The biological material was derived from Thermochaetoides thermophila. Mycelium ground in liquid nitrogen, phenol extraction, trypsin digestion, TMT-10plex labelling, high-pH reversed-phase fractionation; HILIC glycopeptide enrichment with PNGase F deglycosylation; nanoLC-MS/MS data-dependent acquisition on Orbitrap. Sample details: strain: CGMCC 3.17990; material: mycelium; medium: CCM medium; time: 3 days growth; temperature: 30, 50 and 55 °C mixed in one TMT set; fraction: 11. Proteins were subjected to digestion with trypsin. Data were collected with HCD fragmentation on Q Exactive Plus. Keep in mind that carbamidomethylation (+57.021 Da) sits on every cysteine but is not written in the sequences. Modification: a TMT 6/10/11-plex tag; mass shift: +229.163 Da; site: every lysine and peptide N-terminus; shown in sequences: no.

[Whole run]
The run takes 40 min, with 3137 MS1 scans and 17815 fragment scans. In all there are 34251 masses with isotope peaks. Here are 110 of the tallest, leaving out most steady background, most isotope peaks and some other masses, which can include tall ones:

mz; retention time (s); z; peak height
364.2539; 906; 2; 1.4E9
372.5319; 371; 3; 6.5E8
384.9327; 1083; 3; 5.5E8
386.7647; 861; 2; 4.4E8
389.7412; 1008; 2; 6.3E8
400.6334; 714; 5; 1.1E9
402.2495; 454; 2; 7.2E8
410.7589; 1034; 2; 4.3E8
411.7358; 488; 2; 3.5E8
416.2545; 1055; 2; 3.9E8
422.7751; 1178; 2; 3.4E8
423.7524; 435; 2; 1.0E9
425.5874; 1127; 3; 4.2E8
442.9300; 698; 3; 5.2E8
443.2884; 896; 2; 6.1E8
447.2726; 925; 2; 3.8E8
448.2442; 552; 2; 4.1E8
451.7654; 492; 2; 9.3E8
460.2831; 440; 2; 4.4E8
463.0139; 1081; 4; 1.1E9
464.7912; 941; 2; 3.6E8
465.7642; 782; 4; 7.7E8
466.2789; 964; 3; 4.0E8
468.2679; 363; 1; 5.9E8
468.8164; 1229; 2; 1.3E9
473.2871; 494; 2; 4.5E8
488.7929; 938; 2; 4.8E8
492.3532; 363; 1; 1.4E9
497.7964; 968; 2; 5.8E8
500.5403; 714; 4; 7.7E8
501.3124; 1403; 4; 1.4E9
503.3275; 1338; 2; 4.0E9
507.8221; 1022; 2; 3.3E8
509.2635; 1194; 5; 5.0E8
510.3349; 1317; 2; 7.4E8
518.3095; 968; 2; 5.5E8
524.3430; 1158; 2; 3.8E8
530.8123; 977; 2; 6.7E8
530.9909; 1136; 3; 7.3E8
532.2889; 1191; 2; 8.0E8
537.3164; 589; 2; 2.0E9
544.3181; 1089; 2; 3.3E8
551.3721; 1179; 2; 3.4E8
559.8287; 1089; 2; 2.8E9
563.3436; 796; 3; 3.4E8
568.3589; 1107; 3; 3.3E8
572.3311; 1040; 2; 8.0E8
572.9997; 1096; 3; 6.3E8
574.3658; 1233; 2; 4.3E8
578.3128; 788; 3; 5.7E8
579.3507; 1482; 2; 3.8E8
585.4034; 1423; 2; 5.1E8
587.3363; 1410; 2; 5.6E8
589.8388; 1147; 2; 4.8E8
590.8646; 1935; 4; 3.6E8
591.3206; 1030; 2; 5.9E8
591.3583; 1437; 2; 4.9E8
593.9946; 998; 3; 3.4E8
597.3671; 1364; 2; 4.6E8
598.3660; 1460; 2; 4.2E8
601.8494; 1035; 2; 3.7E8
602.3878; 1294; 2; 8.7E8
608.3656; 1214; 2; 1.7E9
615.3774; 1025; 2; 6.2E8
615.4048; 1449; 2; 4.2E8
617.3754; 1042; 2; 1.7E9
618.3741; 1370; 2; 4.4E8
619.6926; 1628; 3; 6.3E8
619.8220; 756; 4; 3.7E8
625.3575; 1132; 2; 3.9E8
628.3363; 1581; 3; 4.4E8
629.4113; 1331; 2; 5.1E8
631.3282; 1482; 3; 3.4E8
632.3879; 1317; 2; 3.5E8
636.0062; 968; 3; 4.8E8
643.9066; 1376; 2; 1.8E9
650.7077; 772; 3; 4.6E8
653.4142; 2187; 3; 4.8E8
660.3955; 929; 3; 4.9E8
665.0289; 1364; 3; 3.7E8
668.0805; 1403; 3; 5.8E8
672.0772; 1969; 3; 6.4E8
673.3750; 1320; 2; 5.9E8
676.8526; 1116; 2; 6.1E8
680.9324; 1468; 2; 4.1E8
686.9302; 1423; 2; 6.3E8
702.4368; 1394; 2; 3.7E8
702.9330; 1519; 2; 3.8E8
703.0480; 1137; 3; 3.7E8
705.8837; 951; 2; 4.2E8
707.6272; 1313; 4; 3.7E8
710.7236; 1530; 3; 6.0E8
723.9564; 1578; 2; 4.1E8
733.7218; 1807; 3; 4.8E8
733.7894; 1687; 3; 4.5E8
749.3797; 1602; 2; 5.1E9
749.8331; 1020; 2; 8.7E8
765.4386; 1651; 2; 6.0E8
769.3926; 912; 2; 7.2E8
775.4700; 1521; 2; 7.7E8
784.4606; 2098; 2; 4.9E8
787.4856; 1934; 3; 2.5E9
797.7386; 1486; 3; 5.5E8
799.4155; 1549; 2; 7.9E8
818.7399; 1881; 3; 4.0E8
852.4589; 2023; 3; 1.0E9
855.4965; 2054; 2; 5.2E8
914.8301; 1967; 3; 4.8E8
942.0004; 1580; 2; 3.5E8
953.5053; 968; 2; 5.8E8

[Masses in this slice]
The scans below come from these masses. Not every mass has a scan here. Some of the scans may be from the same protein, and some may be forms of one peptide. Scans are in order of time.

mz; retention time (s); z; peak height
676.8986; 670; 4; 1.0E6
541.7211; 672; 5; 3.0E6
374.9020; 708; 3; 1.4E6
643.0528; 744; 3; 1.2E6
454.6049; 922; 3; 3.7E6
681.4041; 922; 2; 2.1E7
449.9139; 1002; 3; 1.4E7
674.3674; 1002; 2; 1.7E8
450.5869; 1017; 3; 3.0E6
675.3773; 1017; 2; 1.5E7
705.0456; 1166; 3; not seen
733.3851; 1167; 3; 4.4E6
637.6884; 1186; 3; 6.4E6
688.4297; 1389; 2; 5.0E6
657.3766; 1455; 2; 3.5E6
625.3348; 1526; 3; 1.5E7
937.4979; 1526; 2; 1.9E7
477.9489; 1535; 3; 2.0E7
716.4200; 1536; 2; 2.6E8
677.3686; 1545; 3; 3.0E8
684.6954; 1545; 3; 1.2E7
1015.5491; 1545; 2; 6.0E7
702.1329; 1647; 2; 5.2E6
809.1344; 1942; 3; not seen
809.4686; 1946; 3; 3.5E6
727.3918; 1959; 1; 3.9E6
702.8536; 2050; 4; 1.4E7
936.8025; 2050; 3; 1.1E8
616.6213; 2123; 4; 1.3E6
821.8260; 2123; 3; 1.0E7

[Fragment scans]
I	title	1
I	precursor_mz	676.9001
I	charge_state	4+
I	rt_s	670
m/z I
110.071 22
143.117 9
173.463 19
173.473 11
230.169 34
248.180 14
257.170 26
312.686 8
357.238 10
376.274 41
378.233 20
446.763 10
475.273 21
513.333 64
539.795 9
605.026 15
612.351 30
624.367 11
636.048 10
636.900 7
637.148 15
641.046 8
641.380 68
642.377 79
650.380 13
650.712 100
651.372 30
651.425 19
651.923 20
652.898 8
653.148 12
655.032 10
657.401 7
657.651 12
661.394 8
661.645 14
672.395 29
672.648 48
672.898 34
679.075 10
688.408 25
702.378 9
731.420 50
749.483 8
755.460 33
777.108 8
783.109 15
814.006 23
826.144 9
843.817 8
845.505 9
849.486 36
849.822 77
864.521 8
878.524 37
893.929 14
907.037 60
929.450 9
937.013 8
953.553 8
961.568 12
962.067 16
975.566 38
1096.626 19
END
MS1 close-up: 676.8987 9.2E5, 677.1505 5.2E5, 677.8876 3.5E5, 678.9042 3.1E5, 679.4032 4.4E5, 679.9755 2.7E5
Proposed sequence: KEEVKPVEEGHLEHK (confidence 99%)
Source protein: Meiotic expression up-regulated protein 6 PH domain-containing protein (CTHT_0073550, G0SHV9, Chaetomium thermophilum)
Annotated peaks: b11+++ 650.71 | y3 642.38 | y2 513.33 | b10++ 907.04 | b13+++ 731.42 | parent-NH3++++ 672.65 | y1 376.27 | b11++ 975.57 | b9++ 878.52 | parent-NH3++++ iso1 672.90 | tag ion 230.17 | y4 755.46 | parent-H2O++++ 672.40 | y2++ 257.17 | b12+++ 688.41 | b8++ 814.01 | imm H 110.07 | y6++ 475.27 | y4++ 378.23 | b5++ iso1 651.92 | b13++ 1096.63 | b5++ 651.43 | b10+++ 605.03 | y3-H2O 624.37 | y5++ 446.76 | y10++ 702.38 | b3 845.51 | y7++ 539.80 | b7++ 749.48 | y3-H2O++ 312.69 | b14+++ 777.11

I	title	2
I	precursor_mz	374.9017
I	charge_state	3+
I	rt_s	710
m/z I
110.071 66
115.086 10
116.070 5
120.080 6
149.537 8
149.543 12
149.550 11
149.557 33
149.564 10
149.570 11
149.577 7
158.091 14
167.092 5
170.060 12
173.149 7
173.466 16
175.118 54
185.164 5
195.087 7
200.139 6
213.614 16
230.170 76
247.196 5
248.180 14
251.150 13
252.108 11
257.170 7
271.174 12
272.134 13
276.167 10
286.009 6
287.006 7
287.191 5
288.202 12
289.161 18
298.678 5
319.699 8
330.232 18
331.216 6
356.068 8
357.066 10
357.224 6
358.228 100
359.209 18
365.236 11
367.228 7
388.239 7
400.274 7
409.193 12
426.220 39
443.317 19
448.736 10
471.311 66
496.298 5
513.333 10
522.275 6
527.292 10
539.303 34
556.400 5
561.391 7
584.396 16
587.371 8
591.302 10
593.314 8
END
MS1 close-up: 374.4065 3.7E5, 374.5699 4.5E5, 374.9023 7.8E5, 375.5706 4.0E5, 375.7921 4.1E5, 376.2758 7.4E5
Proposed sequence: QLILHNR (confidence 99%)
Source protein: GPI inositol-deacylase (CTHT_0034210, G0S652, Chaetomium thermophilum)
Annotated peaks: b1 358.23 | tag ion 230.17 | b2 471.31 | imm H 110.07 | y1 175.12 | y3 426.22 | y4 539.30 | a2 443.32 | a1 330.23 | y2 289.16 | b3 584.40 | y3++ 213.61 | y1-NH3 158.09 | y2-NH3 272.13 | int LH 251.15 | y3-NH3 409.19 | int HN 252.11 | y4-NH3 522.28 | a3 556.40

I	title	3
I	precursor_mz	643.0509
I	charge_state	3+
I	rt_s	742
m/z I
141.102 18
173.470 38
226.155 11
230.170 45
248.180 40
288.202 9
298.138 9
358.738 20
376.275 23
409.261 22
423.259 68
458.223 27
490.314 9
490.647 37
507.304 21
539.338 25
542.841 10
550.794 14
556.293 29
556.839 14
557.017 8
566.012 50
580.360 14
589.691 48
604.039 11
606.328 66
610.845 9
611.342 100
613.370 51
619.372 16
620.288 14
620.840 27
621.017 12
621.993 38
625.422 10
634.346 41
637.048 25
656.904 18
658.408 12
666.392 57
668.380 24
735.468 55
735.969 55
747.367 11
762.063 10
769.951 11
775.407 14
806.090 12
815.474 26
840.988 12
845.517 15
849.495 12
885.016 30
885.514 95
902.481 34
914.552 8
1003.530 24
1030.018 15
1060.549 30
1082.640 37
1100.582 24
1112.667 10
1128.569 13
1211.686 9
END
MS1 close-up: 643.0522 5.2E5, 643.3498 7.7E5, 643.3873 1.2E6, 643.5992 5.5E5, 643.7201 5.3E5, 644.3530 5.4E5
Proposed sequence: KEEPAVKPEAAA (confidence 55%)
Source protein: Meiotic expression up-regulated protein 6 PH domain-containing protein (CTHT_0073550, G0SHV9, Chaetomium thermophilum), if the peptide is right
Annotated peaks: b3++ 423.26 | b7++ iso1 735.97 | b7++ 735.47 | tag ion 230.17 | y9 1082.64 | y5 458.22 | y6 815.47 | parent-H2O+++ 637.05 | b5++ 507.30 | b2++ 358.74 | b3 845.52 | b6++ 556.84 | b6 1112.67 | y10 1211.69 | y7 914.55

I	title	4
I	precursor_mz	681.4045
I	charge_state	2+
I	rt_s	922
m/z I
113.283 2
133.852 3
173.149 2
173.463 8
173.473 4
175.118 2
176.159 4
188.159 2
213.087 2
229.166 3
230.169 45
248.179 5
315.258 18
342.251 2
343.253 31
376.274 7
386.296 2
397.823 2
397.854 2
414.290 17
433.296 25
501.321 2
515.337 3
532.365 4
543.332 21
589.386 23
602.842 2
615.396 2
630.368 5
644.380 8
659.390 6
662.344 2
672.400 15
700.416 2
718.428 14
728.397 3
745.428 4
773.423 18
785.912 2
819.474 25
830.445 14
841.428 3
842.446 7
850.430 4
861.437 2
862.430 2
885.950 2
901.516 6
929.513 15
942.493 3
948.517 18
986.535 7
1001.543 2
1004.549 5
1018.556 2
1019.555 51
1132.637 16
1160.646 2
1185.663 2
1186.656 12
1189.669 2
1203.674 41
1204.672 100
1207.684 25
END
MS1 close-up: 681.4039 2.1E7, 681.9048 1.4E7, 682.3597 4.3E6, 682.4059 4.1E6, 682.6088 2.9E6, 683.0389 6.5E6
Proposed sequence: IAETEGVGK (confidence 99%)
Source protein: Enoyl reductase (ER) domain-containing protein (CTHT_0017840, G0S2N2, Chaetomium thermophilum)
Annotated peaks: y8 1019.56 | tag ion 230.17 | b1 343.25 | y6 819.47 | y2 433.30 | y4 589.39 | b3 543.33 | a1 315.26 | y7 948.52 | b5 773.42 | b2 414.29 | parent-H2O++ 672.40 | b7 929.51 | y5 718.43 | b6 830.45 | b4 644.38 | y1 376.27 | b8 986.54 | a7 901.52 | y3 532.37 | a5 745.43 | a3 515.34 | a2 386.30 | y8-H2O 1001.54 | y5-H2O 700.42

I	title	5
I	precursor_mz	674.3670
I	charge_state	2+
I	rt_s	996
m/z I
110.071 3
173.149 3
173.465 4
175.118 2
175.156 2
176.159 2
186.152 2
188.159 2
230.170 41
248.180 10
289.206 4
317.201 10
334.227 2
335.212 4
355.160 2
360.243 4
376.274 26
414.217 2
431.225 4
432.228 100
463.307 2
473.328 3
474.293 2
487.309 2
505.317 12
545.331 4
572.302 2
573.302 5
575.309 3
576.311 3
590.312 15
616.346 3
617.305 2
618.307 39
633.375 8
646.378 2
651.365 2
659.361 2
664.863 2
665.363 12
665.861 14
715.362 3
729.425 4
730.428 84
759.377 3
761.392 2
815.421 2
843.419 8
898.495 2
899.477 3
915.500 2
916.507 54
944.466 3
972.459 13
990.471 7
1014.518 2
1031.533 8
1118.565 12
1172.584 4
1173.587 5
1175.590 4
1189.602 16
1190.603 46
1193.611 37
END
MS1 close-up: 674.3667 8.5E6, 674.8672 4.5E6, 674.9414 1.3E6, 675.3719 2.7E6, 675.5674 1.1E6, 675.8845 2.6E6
Proposed sequence: SDWPQEK (confidence 99%)
Source protein: Ketol-acid reductoisomerase, mitochondrial (CTHT_0051680, G0SDG3, Chaetomium thermophilum)
Annotated peaks: b2 432.23 | y4 730.43 | y5 916.51 | tag ion 230.17 | b3 618.31 | y1 376.27 | a3 590.31 | parent-H2O++ iso1 665.86 | b6 972.46 | parent-H2O++ 665.36 | y2 505.32 | b1 317.20 | b5 843.42 | y6 1031.53 | y3 633.38 | a1 289.21 | b4 715.36 | y5-NH3 899.48 | a6 944.47 | y3-NH3 616.35 | b2-H2O 414.22 | y2-H2O 487.31 | y5-H2O 898.50 | int PQE 355.16 | a5 815.42

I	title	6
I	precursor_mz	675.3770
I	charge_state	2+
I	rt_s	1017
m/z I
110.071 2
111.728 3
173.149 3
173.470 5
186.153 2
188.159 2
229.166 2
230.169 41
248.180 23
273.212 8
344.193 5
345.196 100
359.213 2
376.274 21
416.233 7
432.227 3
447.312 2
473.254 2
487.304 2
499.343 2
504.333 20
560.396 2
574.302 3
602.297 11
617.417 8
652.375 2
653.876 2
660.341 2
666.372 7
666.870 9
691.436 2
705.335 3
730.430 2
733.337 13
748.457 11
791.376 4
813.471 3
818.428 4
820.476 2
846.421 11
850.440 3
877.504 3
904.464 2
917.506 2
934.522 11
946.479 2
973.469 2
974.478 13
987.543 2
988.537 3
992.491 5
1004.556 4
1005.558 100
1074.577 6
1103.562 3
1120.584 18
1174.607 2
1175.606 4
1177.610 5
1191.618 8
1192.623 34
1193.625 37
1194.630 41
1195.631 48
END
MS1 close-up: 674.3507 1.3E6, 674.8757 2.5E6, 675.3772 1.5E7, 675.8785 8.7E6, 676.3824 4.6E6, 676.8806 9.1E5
Proposed sequence: N(+0.98)AGEMIQK (confidence 99%)
Source protein: ATP synthase subunit gamma (CTHT_0057740, G0SCM3, Chaetomium thermophilum)
Annotated peaks: b1 345.20 | y7 1005.56 | tag ion 230.17 | y1 376.27 | y2 504.33 | b5 733.34 | b7 974.48 | b4 602.30 | b6 846.42 | y4 748.46 | y6 934.52 | parent-NH3++ 666.87 | y3 617.42 | parent-H2O++ 666.37 | b2 416.23 | a6 818.43 | y7-NH3 988.54 | y5 877.50 | a4 574.30 | y2-NH3 487.30 | b3 473.25 | a7 946.48 | y7-H2O 987.54

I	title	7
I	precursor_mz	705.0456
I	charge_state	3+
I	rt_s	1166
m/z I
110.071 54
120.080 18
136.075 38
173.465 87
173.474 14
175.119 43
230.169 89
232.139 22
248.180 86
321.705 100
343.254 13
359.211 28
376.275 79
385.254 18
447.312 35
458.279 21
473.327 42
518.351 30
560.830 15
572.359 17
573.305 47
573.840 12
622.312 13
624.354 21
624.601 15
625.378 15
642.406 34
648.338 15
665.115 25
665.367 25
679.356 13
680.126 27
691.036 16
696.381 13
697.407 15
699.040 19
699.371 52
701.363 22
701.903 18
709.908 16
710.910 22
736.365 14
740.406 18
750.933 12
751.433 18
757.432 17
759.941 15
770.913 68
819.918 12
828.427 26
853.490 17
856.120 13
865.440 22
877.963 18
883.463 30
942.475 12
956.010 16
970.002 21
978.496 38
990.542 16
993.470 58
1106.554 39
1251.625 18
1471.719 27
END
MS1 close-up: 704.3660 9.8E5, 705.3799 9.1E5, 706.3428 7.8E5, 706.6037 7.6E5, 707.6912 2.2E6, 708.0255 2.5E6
Proposed sequence: EVN(+0.98)GAYEIHLDTRPLR (confidence 99%)
Source protein: NONE-like protein (CTHT_0008190, G0RZZ7, Chaetomium thermophilum)
Annotated peaks: y5++ 321.71 | tag ion 230.17 | y13++ 770.91 | b7 993.47 | imm H 110.07 | parent-NH3+++ 699.37 | b3 573.31 | y1 175.12 | b8 1106.55 | imm Y 136.08 | y5 642.41 | b1 359.21 | b11 1471.72 | y14++ 828.43 | b5 701.36 | b15++ 970.00 | b2 458.28 | parent-H2O+++ 699.04 | y3 385.25 | y6-NH3 740.41 | y15++ 877.96 | y6 757.43 | y7-NH3 853.49 | y8-NH3 990.54 | y5-NH3 625.38 | y9++ 560.83 | b11++ 736.37 | b9++ 622.31 | y14-NH3++ 819.92

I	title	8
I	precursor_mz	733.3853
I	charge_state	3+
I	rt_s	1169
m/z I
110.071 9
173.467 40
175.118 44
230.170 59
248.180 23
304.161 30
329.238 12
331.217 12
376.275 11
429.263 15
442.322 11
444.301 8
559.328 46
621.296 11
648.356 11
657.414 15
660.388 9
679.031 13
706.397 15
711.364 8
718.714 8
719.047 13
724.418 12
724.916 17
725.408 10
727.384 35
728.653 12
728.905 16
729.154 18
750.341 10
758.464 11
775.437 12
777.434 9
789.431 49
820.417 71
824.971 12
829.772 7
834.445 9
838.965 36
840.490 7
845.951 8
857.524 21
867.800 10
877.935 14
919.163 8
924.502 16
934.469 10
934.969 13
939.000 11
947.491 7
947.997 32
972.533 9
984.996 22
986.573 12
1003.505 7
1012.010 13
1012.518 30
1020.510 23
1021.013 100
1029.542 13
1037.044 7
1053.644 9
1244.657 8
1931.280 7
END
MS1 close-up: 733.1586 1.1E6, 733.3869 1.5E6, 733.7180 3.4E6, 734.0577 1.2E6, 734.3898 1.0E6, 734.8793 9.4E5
Proposed sequence: TIDFAGQKEEVW(+31.99)ER (confidence 90%)
Source protein: Ketol-acid reductoisomerase, mitochondrial (CTHT_0051680, G0SDG3, Chaetomium thermophilum)
Annotated peaks: y11++ 820.42 | tag ion 230.17 | b10++ 789.43 | b3 559.33 | y1 175.12 | b11++ 838.97 | parent-H2O+++ 727.38 | b12++ 948.00 | y2 304.16 | b13++ 1012.52 | b9++ 724.92 | b4 706.40 | y12++ 877.94 | y13++ iso1 934.97 | b1 331.22 | y4 621.30 | b12-H2O++ 939.00 | y13++ 934.47 | y5 750.34 | b8++ 660.39 | b5 777.43 | y9++ 711.36 | b2 444.30

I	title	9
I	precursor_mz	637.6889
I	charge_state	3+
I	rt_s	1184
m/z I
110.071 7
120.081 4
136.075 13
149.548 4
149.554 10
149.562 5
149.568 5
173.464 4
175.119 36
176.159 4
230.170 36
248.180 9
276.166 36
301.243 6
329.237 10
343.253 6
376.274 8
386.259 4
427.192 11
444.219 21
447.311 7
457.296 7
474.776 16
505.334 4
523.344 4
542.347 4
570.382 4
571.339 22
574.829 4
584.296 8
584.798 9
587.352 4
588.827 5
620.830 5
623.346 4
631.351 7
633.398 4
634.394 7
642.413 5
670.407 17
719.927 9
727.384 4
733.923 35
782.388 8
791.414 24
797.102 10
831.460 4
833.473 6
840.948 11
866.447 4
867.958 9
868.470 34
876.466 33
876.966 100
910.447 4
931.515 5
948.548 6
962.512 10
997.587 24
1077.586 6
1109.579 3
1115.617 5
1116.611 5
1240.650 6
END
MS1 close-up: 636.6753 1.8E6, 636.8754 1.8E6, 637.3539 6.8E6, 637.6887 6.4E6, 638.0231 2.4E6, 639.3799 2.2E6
Proposed sequence: VGANVYEFKPGDR picked at isotope +1 (confidence 99%)
Source protein: Enoyl reductase (ER) domain-containing protein (CTHT_0017840, G0S2N2, Chaetomium thermophilum)
Annotated peaks: tag ion 230.17 | y1 175.12 | b9++ 733.92 | b12++ 868.47 | y12++ 791.41 | b4 571.34 | y4 444.22 | b5 670.41 | y6++ 474.78 | imm Y 136.08 | y4-NH3 427.19 | b7 962.51 | b1 329.24 | b3 457.30 | parent-H2O+++ 631.35 | a1 301.24 | b6 833.47 | y6 948.55 | y7 1077.59 | y8 1240.65 | a5 642.41 | y8++ 620.83 | y6-NH3 931.52 | b2 386.26 | y10++ 727.38 | int FK 505.33 | imm F 120.08 | b8 1109.58

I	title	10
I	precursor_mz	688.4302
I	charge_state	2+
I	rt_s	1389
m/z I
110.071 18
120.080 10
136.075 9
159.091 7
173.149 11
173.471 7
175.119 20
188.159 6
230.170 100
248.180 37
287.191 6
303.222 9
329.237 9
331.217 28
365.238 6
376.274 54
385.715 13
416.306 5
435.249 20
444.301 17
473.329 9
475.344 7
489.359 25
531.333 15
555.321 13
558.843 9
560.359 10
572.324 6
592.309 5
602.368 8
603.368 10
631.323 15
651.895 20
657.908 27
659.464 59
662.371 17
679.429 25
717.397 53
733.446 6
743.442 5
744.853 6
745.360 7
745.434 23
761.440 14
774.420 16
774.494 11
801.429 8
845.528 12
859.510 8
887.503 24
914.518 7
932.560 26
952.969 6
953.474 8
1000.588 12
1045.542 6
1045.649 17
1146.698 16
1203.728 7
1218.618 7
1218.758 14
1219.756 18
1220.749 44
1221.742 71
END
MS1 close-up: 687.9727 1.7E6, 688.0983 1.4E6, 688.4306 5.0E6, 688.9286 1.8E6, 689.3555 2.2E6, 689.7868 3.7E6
Proposed sequence: TLSADGILK (confidence 99%)
Source protein: von willebrand factor (VWF) type A domain-containing protein (CTHT_0007000, G0RYK3, Chaetomium thermophilum)
Annotated peaks: tag ion 230.17 | y4 659.46 | y1 376.27 | b5 717.40 | b1 331.22 | y7 932.56 | y2 489.36 | parent-H2O++ 679.43 | b7 887.50 | b2 444.30 | y8 1045.65 | b6 774.42 | b3 531.33 | y6 845.53 | b8 1000.59 | y5 774.49 | a1 303.22 | b4 602.37 | a7 859.51 | a2 416.31

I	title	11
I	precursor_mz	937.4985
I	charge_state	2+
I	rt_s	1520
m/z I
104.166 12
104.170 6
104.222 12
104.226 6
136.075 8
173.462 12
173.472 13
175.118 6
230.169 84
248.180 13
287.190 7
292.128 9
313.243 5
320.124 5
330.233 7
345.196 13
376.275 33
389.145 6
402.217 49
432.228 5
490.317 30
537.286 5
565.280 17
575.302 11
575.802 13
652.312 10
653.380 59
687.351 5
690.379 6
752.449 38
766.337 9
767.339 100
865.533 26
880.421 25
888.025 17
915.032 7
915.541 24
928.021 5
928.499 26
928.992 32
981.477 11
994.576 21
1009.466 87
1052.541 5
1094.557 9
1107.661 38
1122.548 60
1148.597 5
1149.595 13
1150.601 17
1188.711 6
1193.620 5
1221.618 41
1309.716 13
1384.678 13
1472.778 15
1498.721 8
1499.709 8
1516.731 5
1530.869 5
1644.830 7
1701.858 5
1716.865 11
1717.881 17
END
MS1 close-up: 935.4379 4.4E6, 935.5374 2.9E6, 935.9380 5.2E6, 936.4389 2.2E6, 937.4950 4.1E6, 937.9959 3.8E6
Proposed sequence: GDYSDIEIVYNK (confidence 99%)
Source protein: ATP synthase subunit gamma (CTHT_0057740, G0SCM3, Chaetomium thermophilum)
Annotated peaks: b5 767.34 | b7 1009.47 | tag ion 230.17 | b8 1122.55 | y3 653.38 | b2 402.22 | b9 1221.62 | y4 752.45 | y7 1107.66 | y1 376.28 | parent-NH3++ 928.99 | y2 490.32 | y5 865.53 | parent-H2O++ 928.50 | b6 880.42 | y6 994.58 | b3 565.28 | y10 1472.78 | y9 1309.72 | b10 1384.68 | a7 981.48 | b4 652.31 | a8 1094.56 | b11 1498.72 | imm Y 136.08 | b1 287.19 | a3 537.29 | a9 1193.62

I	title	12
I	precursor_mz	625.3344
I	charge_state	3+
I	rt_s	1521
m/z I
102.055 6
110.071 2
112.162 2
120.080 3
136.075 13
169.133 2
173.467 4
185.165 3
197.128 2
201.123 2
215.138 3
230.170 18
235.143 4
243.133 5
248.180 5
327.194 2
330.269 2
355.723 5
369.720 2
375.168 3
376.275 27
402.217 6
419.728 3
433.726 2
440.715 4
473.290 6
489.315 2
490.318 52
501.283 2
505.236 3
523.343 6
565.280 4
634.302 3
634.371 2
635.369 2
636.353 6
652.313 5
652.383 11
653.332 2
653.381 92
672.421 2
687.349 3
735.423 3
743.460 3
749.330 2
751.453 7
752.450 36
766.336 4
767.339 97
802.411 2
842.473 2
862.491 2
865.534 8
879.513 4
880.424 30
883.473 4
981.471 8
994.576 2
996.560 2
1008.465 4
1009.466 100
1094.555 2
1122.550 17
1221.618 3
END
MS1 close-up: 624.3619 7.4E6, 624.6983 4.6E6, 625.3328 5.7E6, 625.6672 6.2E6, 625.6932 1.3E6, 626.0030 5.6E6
The same neutral mass as scan 11, in a different charge state and at about the same time. Recurring here: that scan's b8, b9, y1, y2, y3, y4, y5 and y6.
Proposed sequence: GDYSDIEIVYNK (confidence 99%)
Source protein: ATP synthase subunit gamma (CTHT_0057740, G0SCM3, Chaetomium thermophilum)
Annotated peaks: b7 1009.47 | b5 767.34 | y3 653.38 | y2 490.32 | y4 752.45 | b6 880.42 | y1 376.28 | tag ion 230.17 | b8 1122.55 | imm Y 136.08 | a7 981.47 | y5 865.53 | b2 402.22 | y2-NH3 473.29 | imm E 102.06 | y3-NH3 636.35 | int IE 243.13 | b4 652.31 | b3 565.28 | y4-NH3 735.42 | b9 1221.62 | int IE-CO 215.14 | b4-H2O 634.30 | y6 994.58 | b5-H2O 749.33 | y3-H2O 635.37 | a8 1094.56 | y3++ 327.19

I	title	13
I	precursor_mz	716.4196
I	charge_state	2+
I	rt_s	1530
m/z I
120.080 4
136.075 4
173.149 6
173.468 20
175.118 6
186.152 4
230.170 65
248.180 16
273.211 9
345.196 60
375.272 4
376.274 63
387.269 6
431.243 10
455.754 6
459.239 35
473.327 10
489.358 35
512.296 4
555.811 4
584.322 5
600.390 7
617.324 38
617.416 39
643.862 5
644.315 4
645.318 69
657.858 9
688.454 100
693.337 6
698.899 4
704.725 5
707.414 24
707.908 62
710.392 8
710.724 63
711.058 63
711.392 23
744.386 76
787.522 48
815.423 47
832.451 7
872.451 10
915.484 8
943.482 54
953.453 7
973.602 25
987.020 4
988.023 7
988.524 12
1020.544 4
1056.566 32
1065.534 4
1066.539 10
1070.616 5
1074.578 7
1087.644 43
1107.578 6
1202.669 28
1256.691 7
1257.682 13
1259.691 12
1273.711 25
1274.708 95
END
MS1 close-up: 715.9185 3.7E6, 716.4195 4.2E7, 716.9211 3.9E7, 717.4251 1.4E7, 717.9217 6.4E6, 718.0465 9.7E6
Proposed sequence: DNWVAQLK (confidence 99%)
Source protein: Meiotic expression up-regulated protein 6 PH domain-containing protein (CTHT_0073550, G0SHV9, Chaetomium thermophilum)
Annotated peaks: y4 688.45 | b4 744.39 | b3 645.32 | tag ion 230.17 | y1 376.27 | parent-NH3++ 707.91 | b1 345.20 | b6 943.48 | y5 787.52 | b5 815.42 | y7 1087.64 | y3 617.42 | a3 617.32 | b2 459.24 | y2 489.36 | b7 1056.57 | y6 973.60 | parent-H2O++ 707.41 | a2 431.24 | a6 915.48 | y3-NH3 600.39 | y7-NH3 1070.62

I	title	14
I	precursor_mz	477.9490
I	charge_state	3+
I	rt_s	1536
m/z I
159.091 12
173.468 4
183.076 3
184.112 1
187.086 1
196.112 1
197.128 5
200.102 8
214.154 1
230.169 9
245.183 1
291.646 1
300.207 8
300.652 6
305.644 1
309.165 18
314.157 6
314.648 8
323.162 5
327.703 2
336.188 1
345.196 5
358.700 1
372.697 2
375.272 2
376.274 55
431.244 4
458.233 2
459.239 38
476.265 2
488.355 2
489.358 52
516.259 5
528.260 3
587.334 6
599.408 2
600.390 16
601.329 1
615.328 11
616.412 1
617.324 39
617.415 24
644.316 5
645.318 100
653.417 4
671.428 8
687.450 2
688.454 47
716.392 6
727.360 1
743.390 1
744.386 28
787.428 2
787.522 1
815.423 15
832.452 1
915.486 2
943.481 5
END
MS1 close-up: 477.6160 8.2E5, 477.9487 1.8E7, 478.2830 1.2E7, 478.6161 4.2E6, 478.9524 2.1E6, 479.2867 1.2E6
The same neutral mass as scan 13, at another charge and at about the same time. The peaks in common include that scan's b4, b5, b6, y1, y2, y3, y4 and y5.
Proposed sequence: DNWVAQLK (confidence 99%)
Source protein: Meiotic expression up-regulated protein 6 PH domain-containing protein (CTHT_0073550, G0SHV9, Chaetomium thermophilum)
Annotated peaks: b3 645.32 | y1 376.27 | y2 489.36 | y4 688.45 | a3 617.32 | b2 459.24 | b4 744.39 | y3 617.42 | y3-NH3 600.39 | b5 815.42 | imm W 159.09 | tag ion 230.17 | int AQ 200.10 | y4-NH3 671.43 | a4 716.39 | b6 943.48 | b1 345.20 | a2 431.24 | y3-H2O 599.41 | a6 915.49 | a5 787.43 | y5 787.52 | y2++ 245.18 | b4-NH3 727.36

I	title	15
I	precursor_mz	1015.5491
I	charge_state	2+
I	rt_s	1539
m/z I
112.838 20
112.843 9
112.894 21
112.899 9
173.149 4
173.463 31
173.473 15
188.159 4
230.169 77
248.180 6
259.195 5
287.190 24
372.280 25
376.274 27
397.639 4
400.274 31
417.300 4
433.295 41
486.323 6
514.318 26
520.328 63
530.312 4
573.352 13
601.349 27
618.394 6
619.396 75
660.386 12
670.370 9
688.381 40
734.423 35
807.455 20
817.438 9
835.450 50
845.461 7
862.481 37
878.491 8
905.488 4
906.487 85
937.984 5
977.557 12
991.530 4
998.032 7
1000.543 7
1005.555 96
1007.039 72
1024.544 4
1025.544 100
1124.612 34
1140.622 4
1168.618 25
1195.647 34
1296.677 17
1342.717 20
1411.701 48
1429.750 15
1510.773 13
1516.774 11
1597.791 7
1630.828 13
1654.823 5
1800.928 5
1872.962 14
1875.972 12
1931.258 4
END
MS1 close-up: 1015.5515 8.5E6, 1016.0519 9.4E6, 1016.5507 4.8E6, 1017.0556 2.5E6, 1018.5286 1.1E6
Proposed sequence: GINSSFAVYQDVSGK (confidence 99%)
Source protein: Ketol-acid reductoisomerase, mitochondrial (CTHT_0051680, G0SDG3, Chaetomium thermophilum)
Annotated peaks: y7 1025.54 | b8 1005.56 | b7 906.49 | tag ion 230.17 | y4 619.40 | parent-NH3++ 1007.04 | y3 520.33 | b6 835.45 | b11 1411.70 | y2 433.30 | b5 688.38 | y6 862.48 | y5 734.42 | y8 1124.61 | y9 1195.65 | b2 400.27 | b4 601.35 | y1 376.27 | b3 514.32 | a2 372.28 | b9 1168.62 | b1 287.19 | y10 1342.72 | a6 807.46 | b10 1296.68 | y11 1429.75 | b12 1510.77 | y13 1630.83 | a4 573.35 | a5 660.39 | a8 977.56 | y12 1516.77 | b6-H2O 817.44 | b5-H2O 670.37 | a7 878.49 | y6-NH3 845.46 | b13 1597.79 | a3 486.32 | a1 259.20 | b14 1654.82 | a9 1140.62

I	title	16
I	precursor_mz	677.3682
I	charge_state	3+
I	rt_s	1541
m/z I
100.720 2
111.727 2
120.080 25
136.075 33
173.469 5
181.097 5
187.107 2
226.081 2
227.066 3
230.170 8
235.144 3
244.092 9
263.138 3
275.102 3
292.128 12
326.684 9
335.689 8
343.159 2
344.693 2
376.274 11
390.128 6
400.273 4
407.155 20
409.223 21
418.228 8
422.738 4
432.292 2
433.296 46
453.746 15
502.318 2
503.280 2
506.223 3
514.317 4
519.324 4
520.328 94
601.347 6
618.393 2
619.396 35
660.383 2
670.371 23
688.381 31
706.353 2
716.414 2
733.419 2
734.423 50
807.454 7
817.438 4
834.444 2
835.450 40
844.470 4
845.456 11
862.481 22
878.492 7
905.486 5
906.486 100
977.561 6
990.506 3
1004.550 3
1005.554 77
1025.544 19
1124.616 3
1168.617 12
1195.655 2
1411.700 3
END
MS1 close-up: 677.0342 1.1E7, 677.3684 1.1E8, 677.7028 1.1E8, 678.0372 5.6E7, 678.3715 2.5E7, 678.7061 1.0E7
The same neutral mass as scan 15, at another charge and at about the same time. Recurring here: scan 15's y2, y3, y4, y5, y6, y7, y8 and y9.
Proposed sequence: GINSSFAVYQDVSGK (confidence 99%)
Source protein: Ketol-acid reductoisomerase, mitochondrial (CTHT_0051680, G0SDG3, Chaetomium thermophilum)
Annotated peaks: b7 906.49 | y3 520.33 | b8 1005.55 | y5 734.42 | y2 433.30 | b6 835.45 | y4 619.40 | imm Y 136.08 | b5 688.38 | imm F 120.08 | b5-H2O 670.37 | y6 862.48 | int YQD 407.16 | y7 1025.54 | b9 1168.62 | int YQ 292.13 | y6-NH3 845.46 | y1 376.27 | int QD 244.09 | tag ion 230.17 | a7 878.49 | a6 807.45 | a8 977.56 | b4 601.35 | b3 514.32 | y6-H2O++ 422.74 | b6-H2O 817.44 | b2 400.27 | y6-H2O 844.47 | int VYQD 506.22 | b11 1411.70 | int VY-CO 235.14 | y8 1124.62 | int VY 263.14 | y5-H2O 716.41 | int VS 187.11 | a5 660.38 | int QDV 343.16 | y3-H2O 502.32 | y9 1195.66

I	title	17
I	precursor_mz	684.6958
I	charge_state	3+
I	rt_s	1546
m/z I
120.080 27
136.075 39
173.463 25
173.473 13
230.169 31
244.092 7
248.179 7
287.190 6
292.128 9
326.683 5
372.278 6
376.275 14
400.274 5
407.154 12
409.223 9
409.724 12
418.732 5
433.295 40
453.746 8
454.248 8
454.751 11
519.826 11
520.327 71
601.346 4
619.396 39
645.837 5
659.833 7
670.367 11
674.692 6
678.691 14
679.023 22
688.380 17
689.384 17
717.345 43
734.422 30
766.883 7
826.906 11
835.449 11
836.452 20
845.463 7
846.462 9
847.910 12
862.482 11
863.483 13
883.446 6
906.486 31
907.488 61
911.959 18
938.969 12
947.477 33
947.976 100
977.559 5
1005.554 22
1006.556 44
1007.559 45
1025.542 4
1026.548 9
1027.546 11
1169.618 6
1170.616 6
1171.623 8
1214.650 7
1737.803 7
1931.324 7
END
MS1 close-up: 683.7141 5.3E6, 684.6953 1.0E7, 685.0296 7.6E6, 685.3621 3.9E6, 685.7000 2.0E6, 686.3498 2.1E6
Proposed sequence: not identified

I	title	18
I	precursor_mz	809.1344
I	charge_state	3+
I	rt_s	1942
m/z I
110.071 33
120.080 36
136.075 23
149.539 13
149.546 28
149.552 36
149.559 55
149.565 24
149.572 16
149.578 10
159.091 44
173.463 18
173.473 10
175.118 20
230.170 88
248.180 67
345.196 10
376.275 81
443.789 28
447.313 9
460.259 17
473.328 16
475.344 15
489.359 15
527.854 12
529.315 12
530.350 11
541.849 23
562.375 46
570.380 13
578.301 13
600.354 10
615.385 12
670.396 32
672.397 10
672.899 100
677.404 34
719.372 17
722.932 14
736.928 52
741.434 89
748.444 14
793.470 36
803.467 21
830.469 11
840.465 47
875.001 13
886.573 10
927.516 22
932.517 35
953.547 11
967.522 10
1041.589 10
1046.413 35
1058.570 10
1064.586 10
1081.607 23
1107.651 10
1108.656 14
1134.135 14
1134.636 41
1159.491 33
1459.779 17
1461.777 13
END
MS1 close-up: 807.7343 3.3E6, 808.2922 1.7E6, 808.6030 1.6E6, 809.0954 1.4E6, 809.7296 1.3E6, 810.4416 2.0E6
Proposed sequence: DALKPVFN(+0.98)QLYDSVK (confidence 98%)
Source protein: Ketol-acid reductoisomerase, mitochondrial (CTHT_0051680, G0SDG3, Chaetomium thermophilum)
Annotated peaks: b8++ 672.90 | tag ion 230.17 | y1 376.28 | b9++ 736.93 | y5 840.47 | y3 562.38 | imm F 120.08 | b10++ 793.47 | b12++ 932.52 | y4 677.40 | b4++ 443.79 | y7 1081.61 | imm Y 136.08 | b6++ 541.85 | y2 475.34 | b11++ 875.00 | b7++ 615.39 | b3 529.32 | y6 953.55 | b4 886.57 | b1 345.20 | b13-NH3++ 967.52 | y7-NH3 1064.59

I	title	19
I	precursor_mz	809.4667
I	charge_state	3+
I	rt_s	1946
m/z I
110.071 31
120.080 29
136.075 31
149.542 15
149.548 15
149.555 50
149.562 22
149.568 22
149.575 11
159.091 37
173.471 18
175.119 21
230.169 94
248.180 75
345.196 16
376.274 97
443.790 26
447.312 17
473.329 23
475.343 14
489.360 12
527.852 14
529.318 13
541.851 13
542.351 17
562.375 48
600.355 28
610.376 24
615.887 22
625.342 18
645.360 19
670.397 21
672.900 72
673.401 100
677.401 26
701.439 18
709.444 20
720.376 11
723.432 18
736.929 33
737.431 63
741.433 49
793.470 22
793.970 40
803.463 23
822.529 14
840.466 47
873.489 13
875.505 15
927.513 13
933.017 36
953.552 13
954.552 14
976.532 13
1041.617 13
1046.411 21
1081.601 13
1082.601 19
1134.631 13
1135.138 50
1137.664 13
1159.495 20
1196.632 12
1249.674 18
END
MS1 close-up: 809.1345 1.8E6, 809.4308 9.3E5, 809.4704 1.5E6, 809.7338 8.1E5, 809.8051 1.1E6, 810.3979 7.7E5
Proposed sequence: DALKPVFN(+0.98)QLYDSVK picked at isotope +1 (confidence 90%)
Source protein: Ketol-acid reductoisomerase, mitochondrial (CTHT_0051680, G0SDG3, Chaetomium thermophilum)
Annotated peaks: b8++ iso1 673.40 | y1 376.27 | tag ion 230.17 | b8++ 672.90 | b9++ iso1 737.43 | y3 562.38 | y5 840.47 | b10++ iso1 793.97 | b9++ 736.93 | imm Y 136.08 | imm F 120.08 | y4 677.40 | b4++ 443.79 | parent-NH3+++ 803.46 | b10++ 793.47 | y7 iso1 1082.60 | b6++ iso1 542.35 | b1 345.20 | y2 475.34 | y6 iso1 954.55 | y7 1081.60 | b6++ 541.85 | y6 953.55 | b3 529.32 | y8 1196.63

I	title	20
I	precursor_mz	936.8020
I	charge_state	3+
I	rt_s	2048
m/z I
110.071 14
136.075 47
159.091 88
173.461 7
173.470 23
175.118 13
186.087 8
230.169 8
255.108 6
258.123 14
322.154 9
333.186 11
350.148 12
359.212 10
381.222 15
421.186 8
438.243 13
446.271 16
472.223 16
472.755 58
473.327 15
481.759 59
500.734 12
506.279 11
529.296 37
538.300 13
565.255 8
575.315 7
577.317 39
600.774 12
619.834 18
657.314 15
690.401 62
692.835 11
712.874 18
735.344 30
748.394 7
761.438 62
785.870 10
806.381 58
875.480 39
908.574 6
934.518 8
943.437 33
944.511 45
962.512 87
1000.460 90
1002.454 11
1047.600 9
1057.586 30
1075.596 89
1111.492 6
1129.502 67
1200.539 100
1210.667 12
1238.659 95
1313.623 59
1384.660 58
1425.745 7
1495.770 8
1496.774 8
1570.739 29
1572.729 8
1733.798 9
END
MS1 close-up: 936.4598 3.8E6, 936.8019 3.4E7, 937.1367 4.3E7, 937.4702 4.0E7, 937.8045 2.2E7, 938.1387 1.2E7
Proposed sequence: EFALANSLYWALAEGHACEISAR (confidence 99%)
Source protein: ATP synthase subunit gamma (CTHT_0057740, G0SCM3, Chaetomium thermophilum)
Annotated peaks: y11 1200.54 | b9 1238.66 | y9 1000.46 | b8 1075.60 | imm W 159.09 | b7 962.51 | y10 1129.50 | b4 690.40 | b5 761.44 | y12 1313.62 | y7 806.38 | y13 1384.66 | imm Y 136.08 | b6 875.48 | b3 577.32 | y8 943.44 | y6 735.34 | b8-H2O 1057.59 | y14 1570.74 | y8++ 472.22 | y4 446.27 | y12++ 657.31 | int WA 258.12 | imm H 110.07 | y1 175.12 | y11++ 600.77 | y9++ 500.73 | int YW 350.15 | a9 1210.67 | y3 333.19 | b2 506.28 | y13++ 692.84 | b1 359.21 | y14++ 785.87 | y15 1733.80 | a8 1047.60 | int YW-CO 322.15 | int AN 186.09 | a7 934.52 | int YWA 421.19 | b11 iso1 1496.77 | y10++ 565.26 | b11 1495.77 | tag ion 230.17 | y5 575.32 | y10-H2O 1111.49

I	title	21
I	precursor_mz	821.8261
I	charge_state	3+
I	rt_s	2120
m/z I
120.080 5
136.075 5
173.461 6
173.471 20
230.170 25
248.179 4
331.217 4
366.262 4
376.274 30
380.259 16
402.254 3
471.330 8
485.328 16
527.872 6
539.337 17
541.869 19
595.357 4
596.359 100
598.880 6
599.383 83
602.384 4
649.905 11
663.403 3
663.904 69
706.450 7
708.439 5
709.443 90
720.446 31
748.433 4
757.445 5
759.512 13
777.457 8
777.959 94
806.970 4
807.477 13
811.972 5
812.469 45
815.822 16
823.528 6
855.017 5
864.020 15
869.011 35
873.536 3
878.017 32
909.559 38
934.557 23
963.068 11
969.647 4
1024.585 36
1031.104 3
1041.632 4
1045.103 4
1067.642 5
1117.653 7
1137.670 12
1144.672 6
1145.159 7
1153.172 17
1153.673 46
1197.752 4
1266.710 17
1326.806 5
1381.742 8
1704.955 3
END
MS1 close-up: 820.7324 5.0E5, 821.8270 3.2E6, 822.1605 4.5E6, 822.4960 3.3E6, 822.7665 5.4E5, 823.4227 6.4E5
Proposed sequence: TAKPLIDEIDSILGYK (confidence 99%)
Source protein: [acyl-carrier-protein] S-malonyltransferase (CTHT_0045090, G0S9A1, Chaetomium thermophilum)
Annotated peaks: y3 596.36 | b10++ 777.96 | y4 709.44 | b7++ 599.38 | b8++ 663.90 | b11-H2O++ 812.47 | y6 909.56 | y7 1024.59 | b12-H2O++ 869.01 | b12++ 878.02 | b9++ 720.45 | y1 376.27 | tag ion 230.17 | b13++ 934.56 | b6++ 541.87 | y9 1266.71 | y2 539.34 | b5++ 485.33 | parent-H2O+++ 815.82 | b3++ 380.26 | b3 759.51 | y8 1137.67 | b14++ 963.07 | y10 1381.74 | b8 1326.81 | imm Y 136.08 | b5 969.65 | b1 331.22 | b7 1197.75 | b2 402.25 | y13 1704.96

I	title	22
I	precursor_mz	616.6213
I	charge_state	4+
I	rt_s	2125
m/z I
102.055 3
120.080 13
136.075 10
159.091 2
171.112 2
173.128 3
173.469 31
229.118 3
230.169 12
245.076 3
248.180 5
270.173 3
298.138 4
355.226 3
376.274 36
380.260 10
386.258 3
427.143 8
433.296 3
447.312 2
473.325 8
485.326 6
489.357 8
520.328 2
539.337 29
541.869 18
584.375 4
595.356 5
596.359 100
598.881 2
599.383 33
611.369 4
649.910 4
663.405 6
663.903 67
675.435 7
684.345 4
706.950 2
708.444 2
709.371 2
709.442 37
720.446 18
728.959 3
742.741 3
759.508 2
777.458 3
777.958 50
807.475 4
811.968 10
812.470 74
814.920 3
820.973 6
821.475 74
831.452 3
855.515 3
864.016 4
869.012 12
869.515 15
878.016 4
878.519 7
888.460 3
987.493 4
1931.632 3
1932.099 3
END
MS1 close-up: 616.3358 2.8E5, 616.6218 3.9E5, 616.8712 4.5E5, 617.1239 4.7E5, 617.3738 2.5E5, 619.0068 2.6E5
Same neutral mass as scan 21, in a different charge state and at about the same time. Shared peaks include scan 21's b8++, b9++, b10++, b12++, y1, y2, y3 and y4.
Proposed sequence: TAKPLIDEIDSILGYK (confidence 99%)
Source protein: [acyl-carrier-protein] S-malonyltransferase (CTHT_0045090, G0S9A1, Chaetomium thermophilum)
Annotated peaks: y3 596.36 | b11++ 821.48 | b11-H2O++ 812.47 | b8++ 663.90 | b10++ 777.96 | y4 709.44 | y1 376.27 | b7++ 599.38 | y2 539.34 | b9++ 720.45 | b6++ 541.87 | b12-H2O++ iso1 869.52 | b12-H2O++ 869.01 | tag ion 230.17 | b3++ 380.26 | imm Y 136.08 | b12++ iso1 878.52 | b5++ 485.33 | b12++ 878.02 | int DE 245.08 | y2++ 270.17 | y4++ 355.23 | int ID 229.12 | imm E 102.06 | b3 759.51 | int LG 171.11

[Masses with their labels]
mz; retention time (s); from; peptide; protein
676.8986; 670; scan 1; KEEVKPVEEGHLEHK; Meiotic expression up-regulated protein 6 PH domain-containing protein (G0SHV9)
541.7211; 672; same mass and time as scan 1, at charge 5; KEEVKPVEEGHLEHK; Meiotic expression up-regulated protein 6 PH domain-containing protein (G0SHV9)
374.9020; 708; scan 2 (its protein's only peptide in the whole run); QLILHNR; GPI inositol-deacylase (G0S652) (rests on one peptide)
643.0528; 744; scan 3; KEEPAVKPEAAA (uncertain); Meiotic expression up-regulated protein 6 PH domain-containing protein (G0SHV9), if the peptide is right
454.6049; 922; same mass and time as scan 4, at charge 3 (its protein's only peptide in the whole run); IAETEGVGK; Enoyl reductase (ER) domain-containing protein (G0S2N2) (rests on one peptide)
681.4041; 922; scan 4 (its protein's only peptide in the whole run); IAETEGVGK; Enoyl reductase (ER) domain-containing protein (G0S2N2) (rests on one peptide)
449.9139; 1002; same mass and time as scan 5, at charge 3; SDWPQEK; Ketol-acid reductoisomerase, mitochondrial (G0SDG3)
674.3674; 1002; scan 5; SDWPQEK; Ketol-acid reductoisomerase, mitochondrial (G0SDG3)
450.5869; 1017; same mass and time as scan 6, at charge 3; N(+0.98)AGEMIQK; ATP synthase subunit gamma (G0SCM3)
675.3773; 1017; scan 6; N(+0.98)AGEMIQK; ATP synthase subunit gamma (G0SCM3)
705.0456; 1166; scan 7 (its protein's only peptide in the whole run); EVN(+0.98)GAYEIHLDTRPLR; NONE-like protein (G0RZZ7) (rests on one peptide)
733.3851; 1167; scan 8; TIDFAGQKEEVW(+31.99)ER; Ketol-acid reductoisomerase, mitochondrial (G0SDG3)
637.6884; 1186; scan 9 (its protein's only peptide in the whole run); VGANVYEFKPGDR picked at isotope +1; Enoyl reductase (ER) domain-containing protein (G0S2N2) (rests on one peptide)
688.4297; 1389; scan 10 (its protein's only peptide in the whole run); TLSADGILK; von willebrand factor (VWF) type A domain-containing protein (G0RYK3) (rests on one peptide)
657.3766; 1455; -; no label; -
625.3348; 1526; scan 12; GDYSDIEIVYNK; ATP synthase subunit gamma (G0SCM3)
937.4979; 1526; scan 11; GDYSDIEIVYNK; ATP synthase subunit gamma (G0SCM3)
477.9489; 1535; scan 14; DNWVAQLK; Meiotic expression up-regulated protein 6 PH domain-containing protein (G0SHV9)
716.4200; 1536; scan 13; DNWVAQLK; Meiotic expression up-regulated protein 6 PH domain-containing protein (G0SHV9)
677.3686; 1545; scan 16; GINSSFAVYQDVSGK; Ketol-acid reductoisomerase, mitochondrial (G0SDG3)
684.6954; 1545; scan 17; no label; -
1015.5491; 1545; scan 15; GINSSFAVYQDVSGK; Ketol-acid reductoisomerase, mitochondrial (G0SDG3)
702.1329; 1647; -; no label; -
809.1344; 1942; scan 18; DALKPVFN(+0.98)QLYDSVK; Ketol-acid reductoisomerase, mitochondrial (G0SDG3)
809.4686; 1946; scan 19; DALKPVFN(+0.98)QLYDSVK picked at isotope +1; Ketol-acid reductoisomerase, mitochondrial (G0SDG3)
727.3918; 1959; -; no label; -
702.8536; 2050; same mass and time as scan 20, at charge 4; EFALANSLYWALAEGHACEISAR; ATP synthase subunit gamma (G0SCM3)
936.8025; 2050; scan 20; EFALANSLYWALAEGHACEISAR; ATP synthase subunit gamma (G0SCM3)
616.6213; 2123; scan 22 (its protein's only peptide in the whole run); TAKPLIDEIDSILGYK; [acyl-carrier-protein] S-malonyltransferase (G0S9A1) (rests on one peptide)
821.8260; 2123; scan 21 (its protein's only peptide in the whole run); TAKPLIDEIDSILGYK; [acyl-carrier-protein] S-malonyltransferase (G0S9A1) (rests on one peptide)

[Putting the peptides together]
- Scans 1, 13 and 14: 2 peptides of Meiotic expression up-regulated protein 6 PH domain-containing protein (CTHT_0073550, G0SHV9, Chaetomium thermophilum). These scans cover residues 70-84 and 188-195 of its 578 residues. Scan 3 may belong here too.
- Scans 4 and 9: 2 peptides of Enoyl reductase (ER) domain-containing protein (CTHT_0017840, G0S2N2, Chaetomium thermophilum). These scans cover residues 66-78 and 337-345 of its 345 residues.
- Scans 5, 8, 15, 16, 18 and 19: 4 peptides of Ketol-acid reductoisomerase, mitochondrial (CTHT_0051680, G0SDG3, Chaetomium thermophilum). These scans cover residues 59-79, 221-235 and 342-356 of its 405 residues.
- Scans 6, 11, 12 and 20: 3 peptides of ATP synthase subunit gamma (CTHT_0057740, G0SCM3, Chaetomium thermophilum). These scans cover residues 177-188, 229-251 and 261-268 of its 298 residues.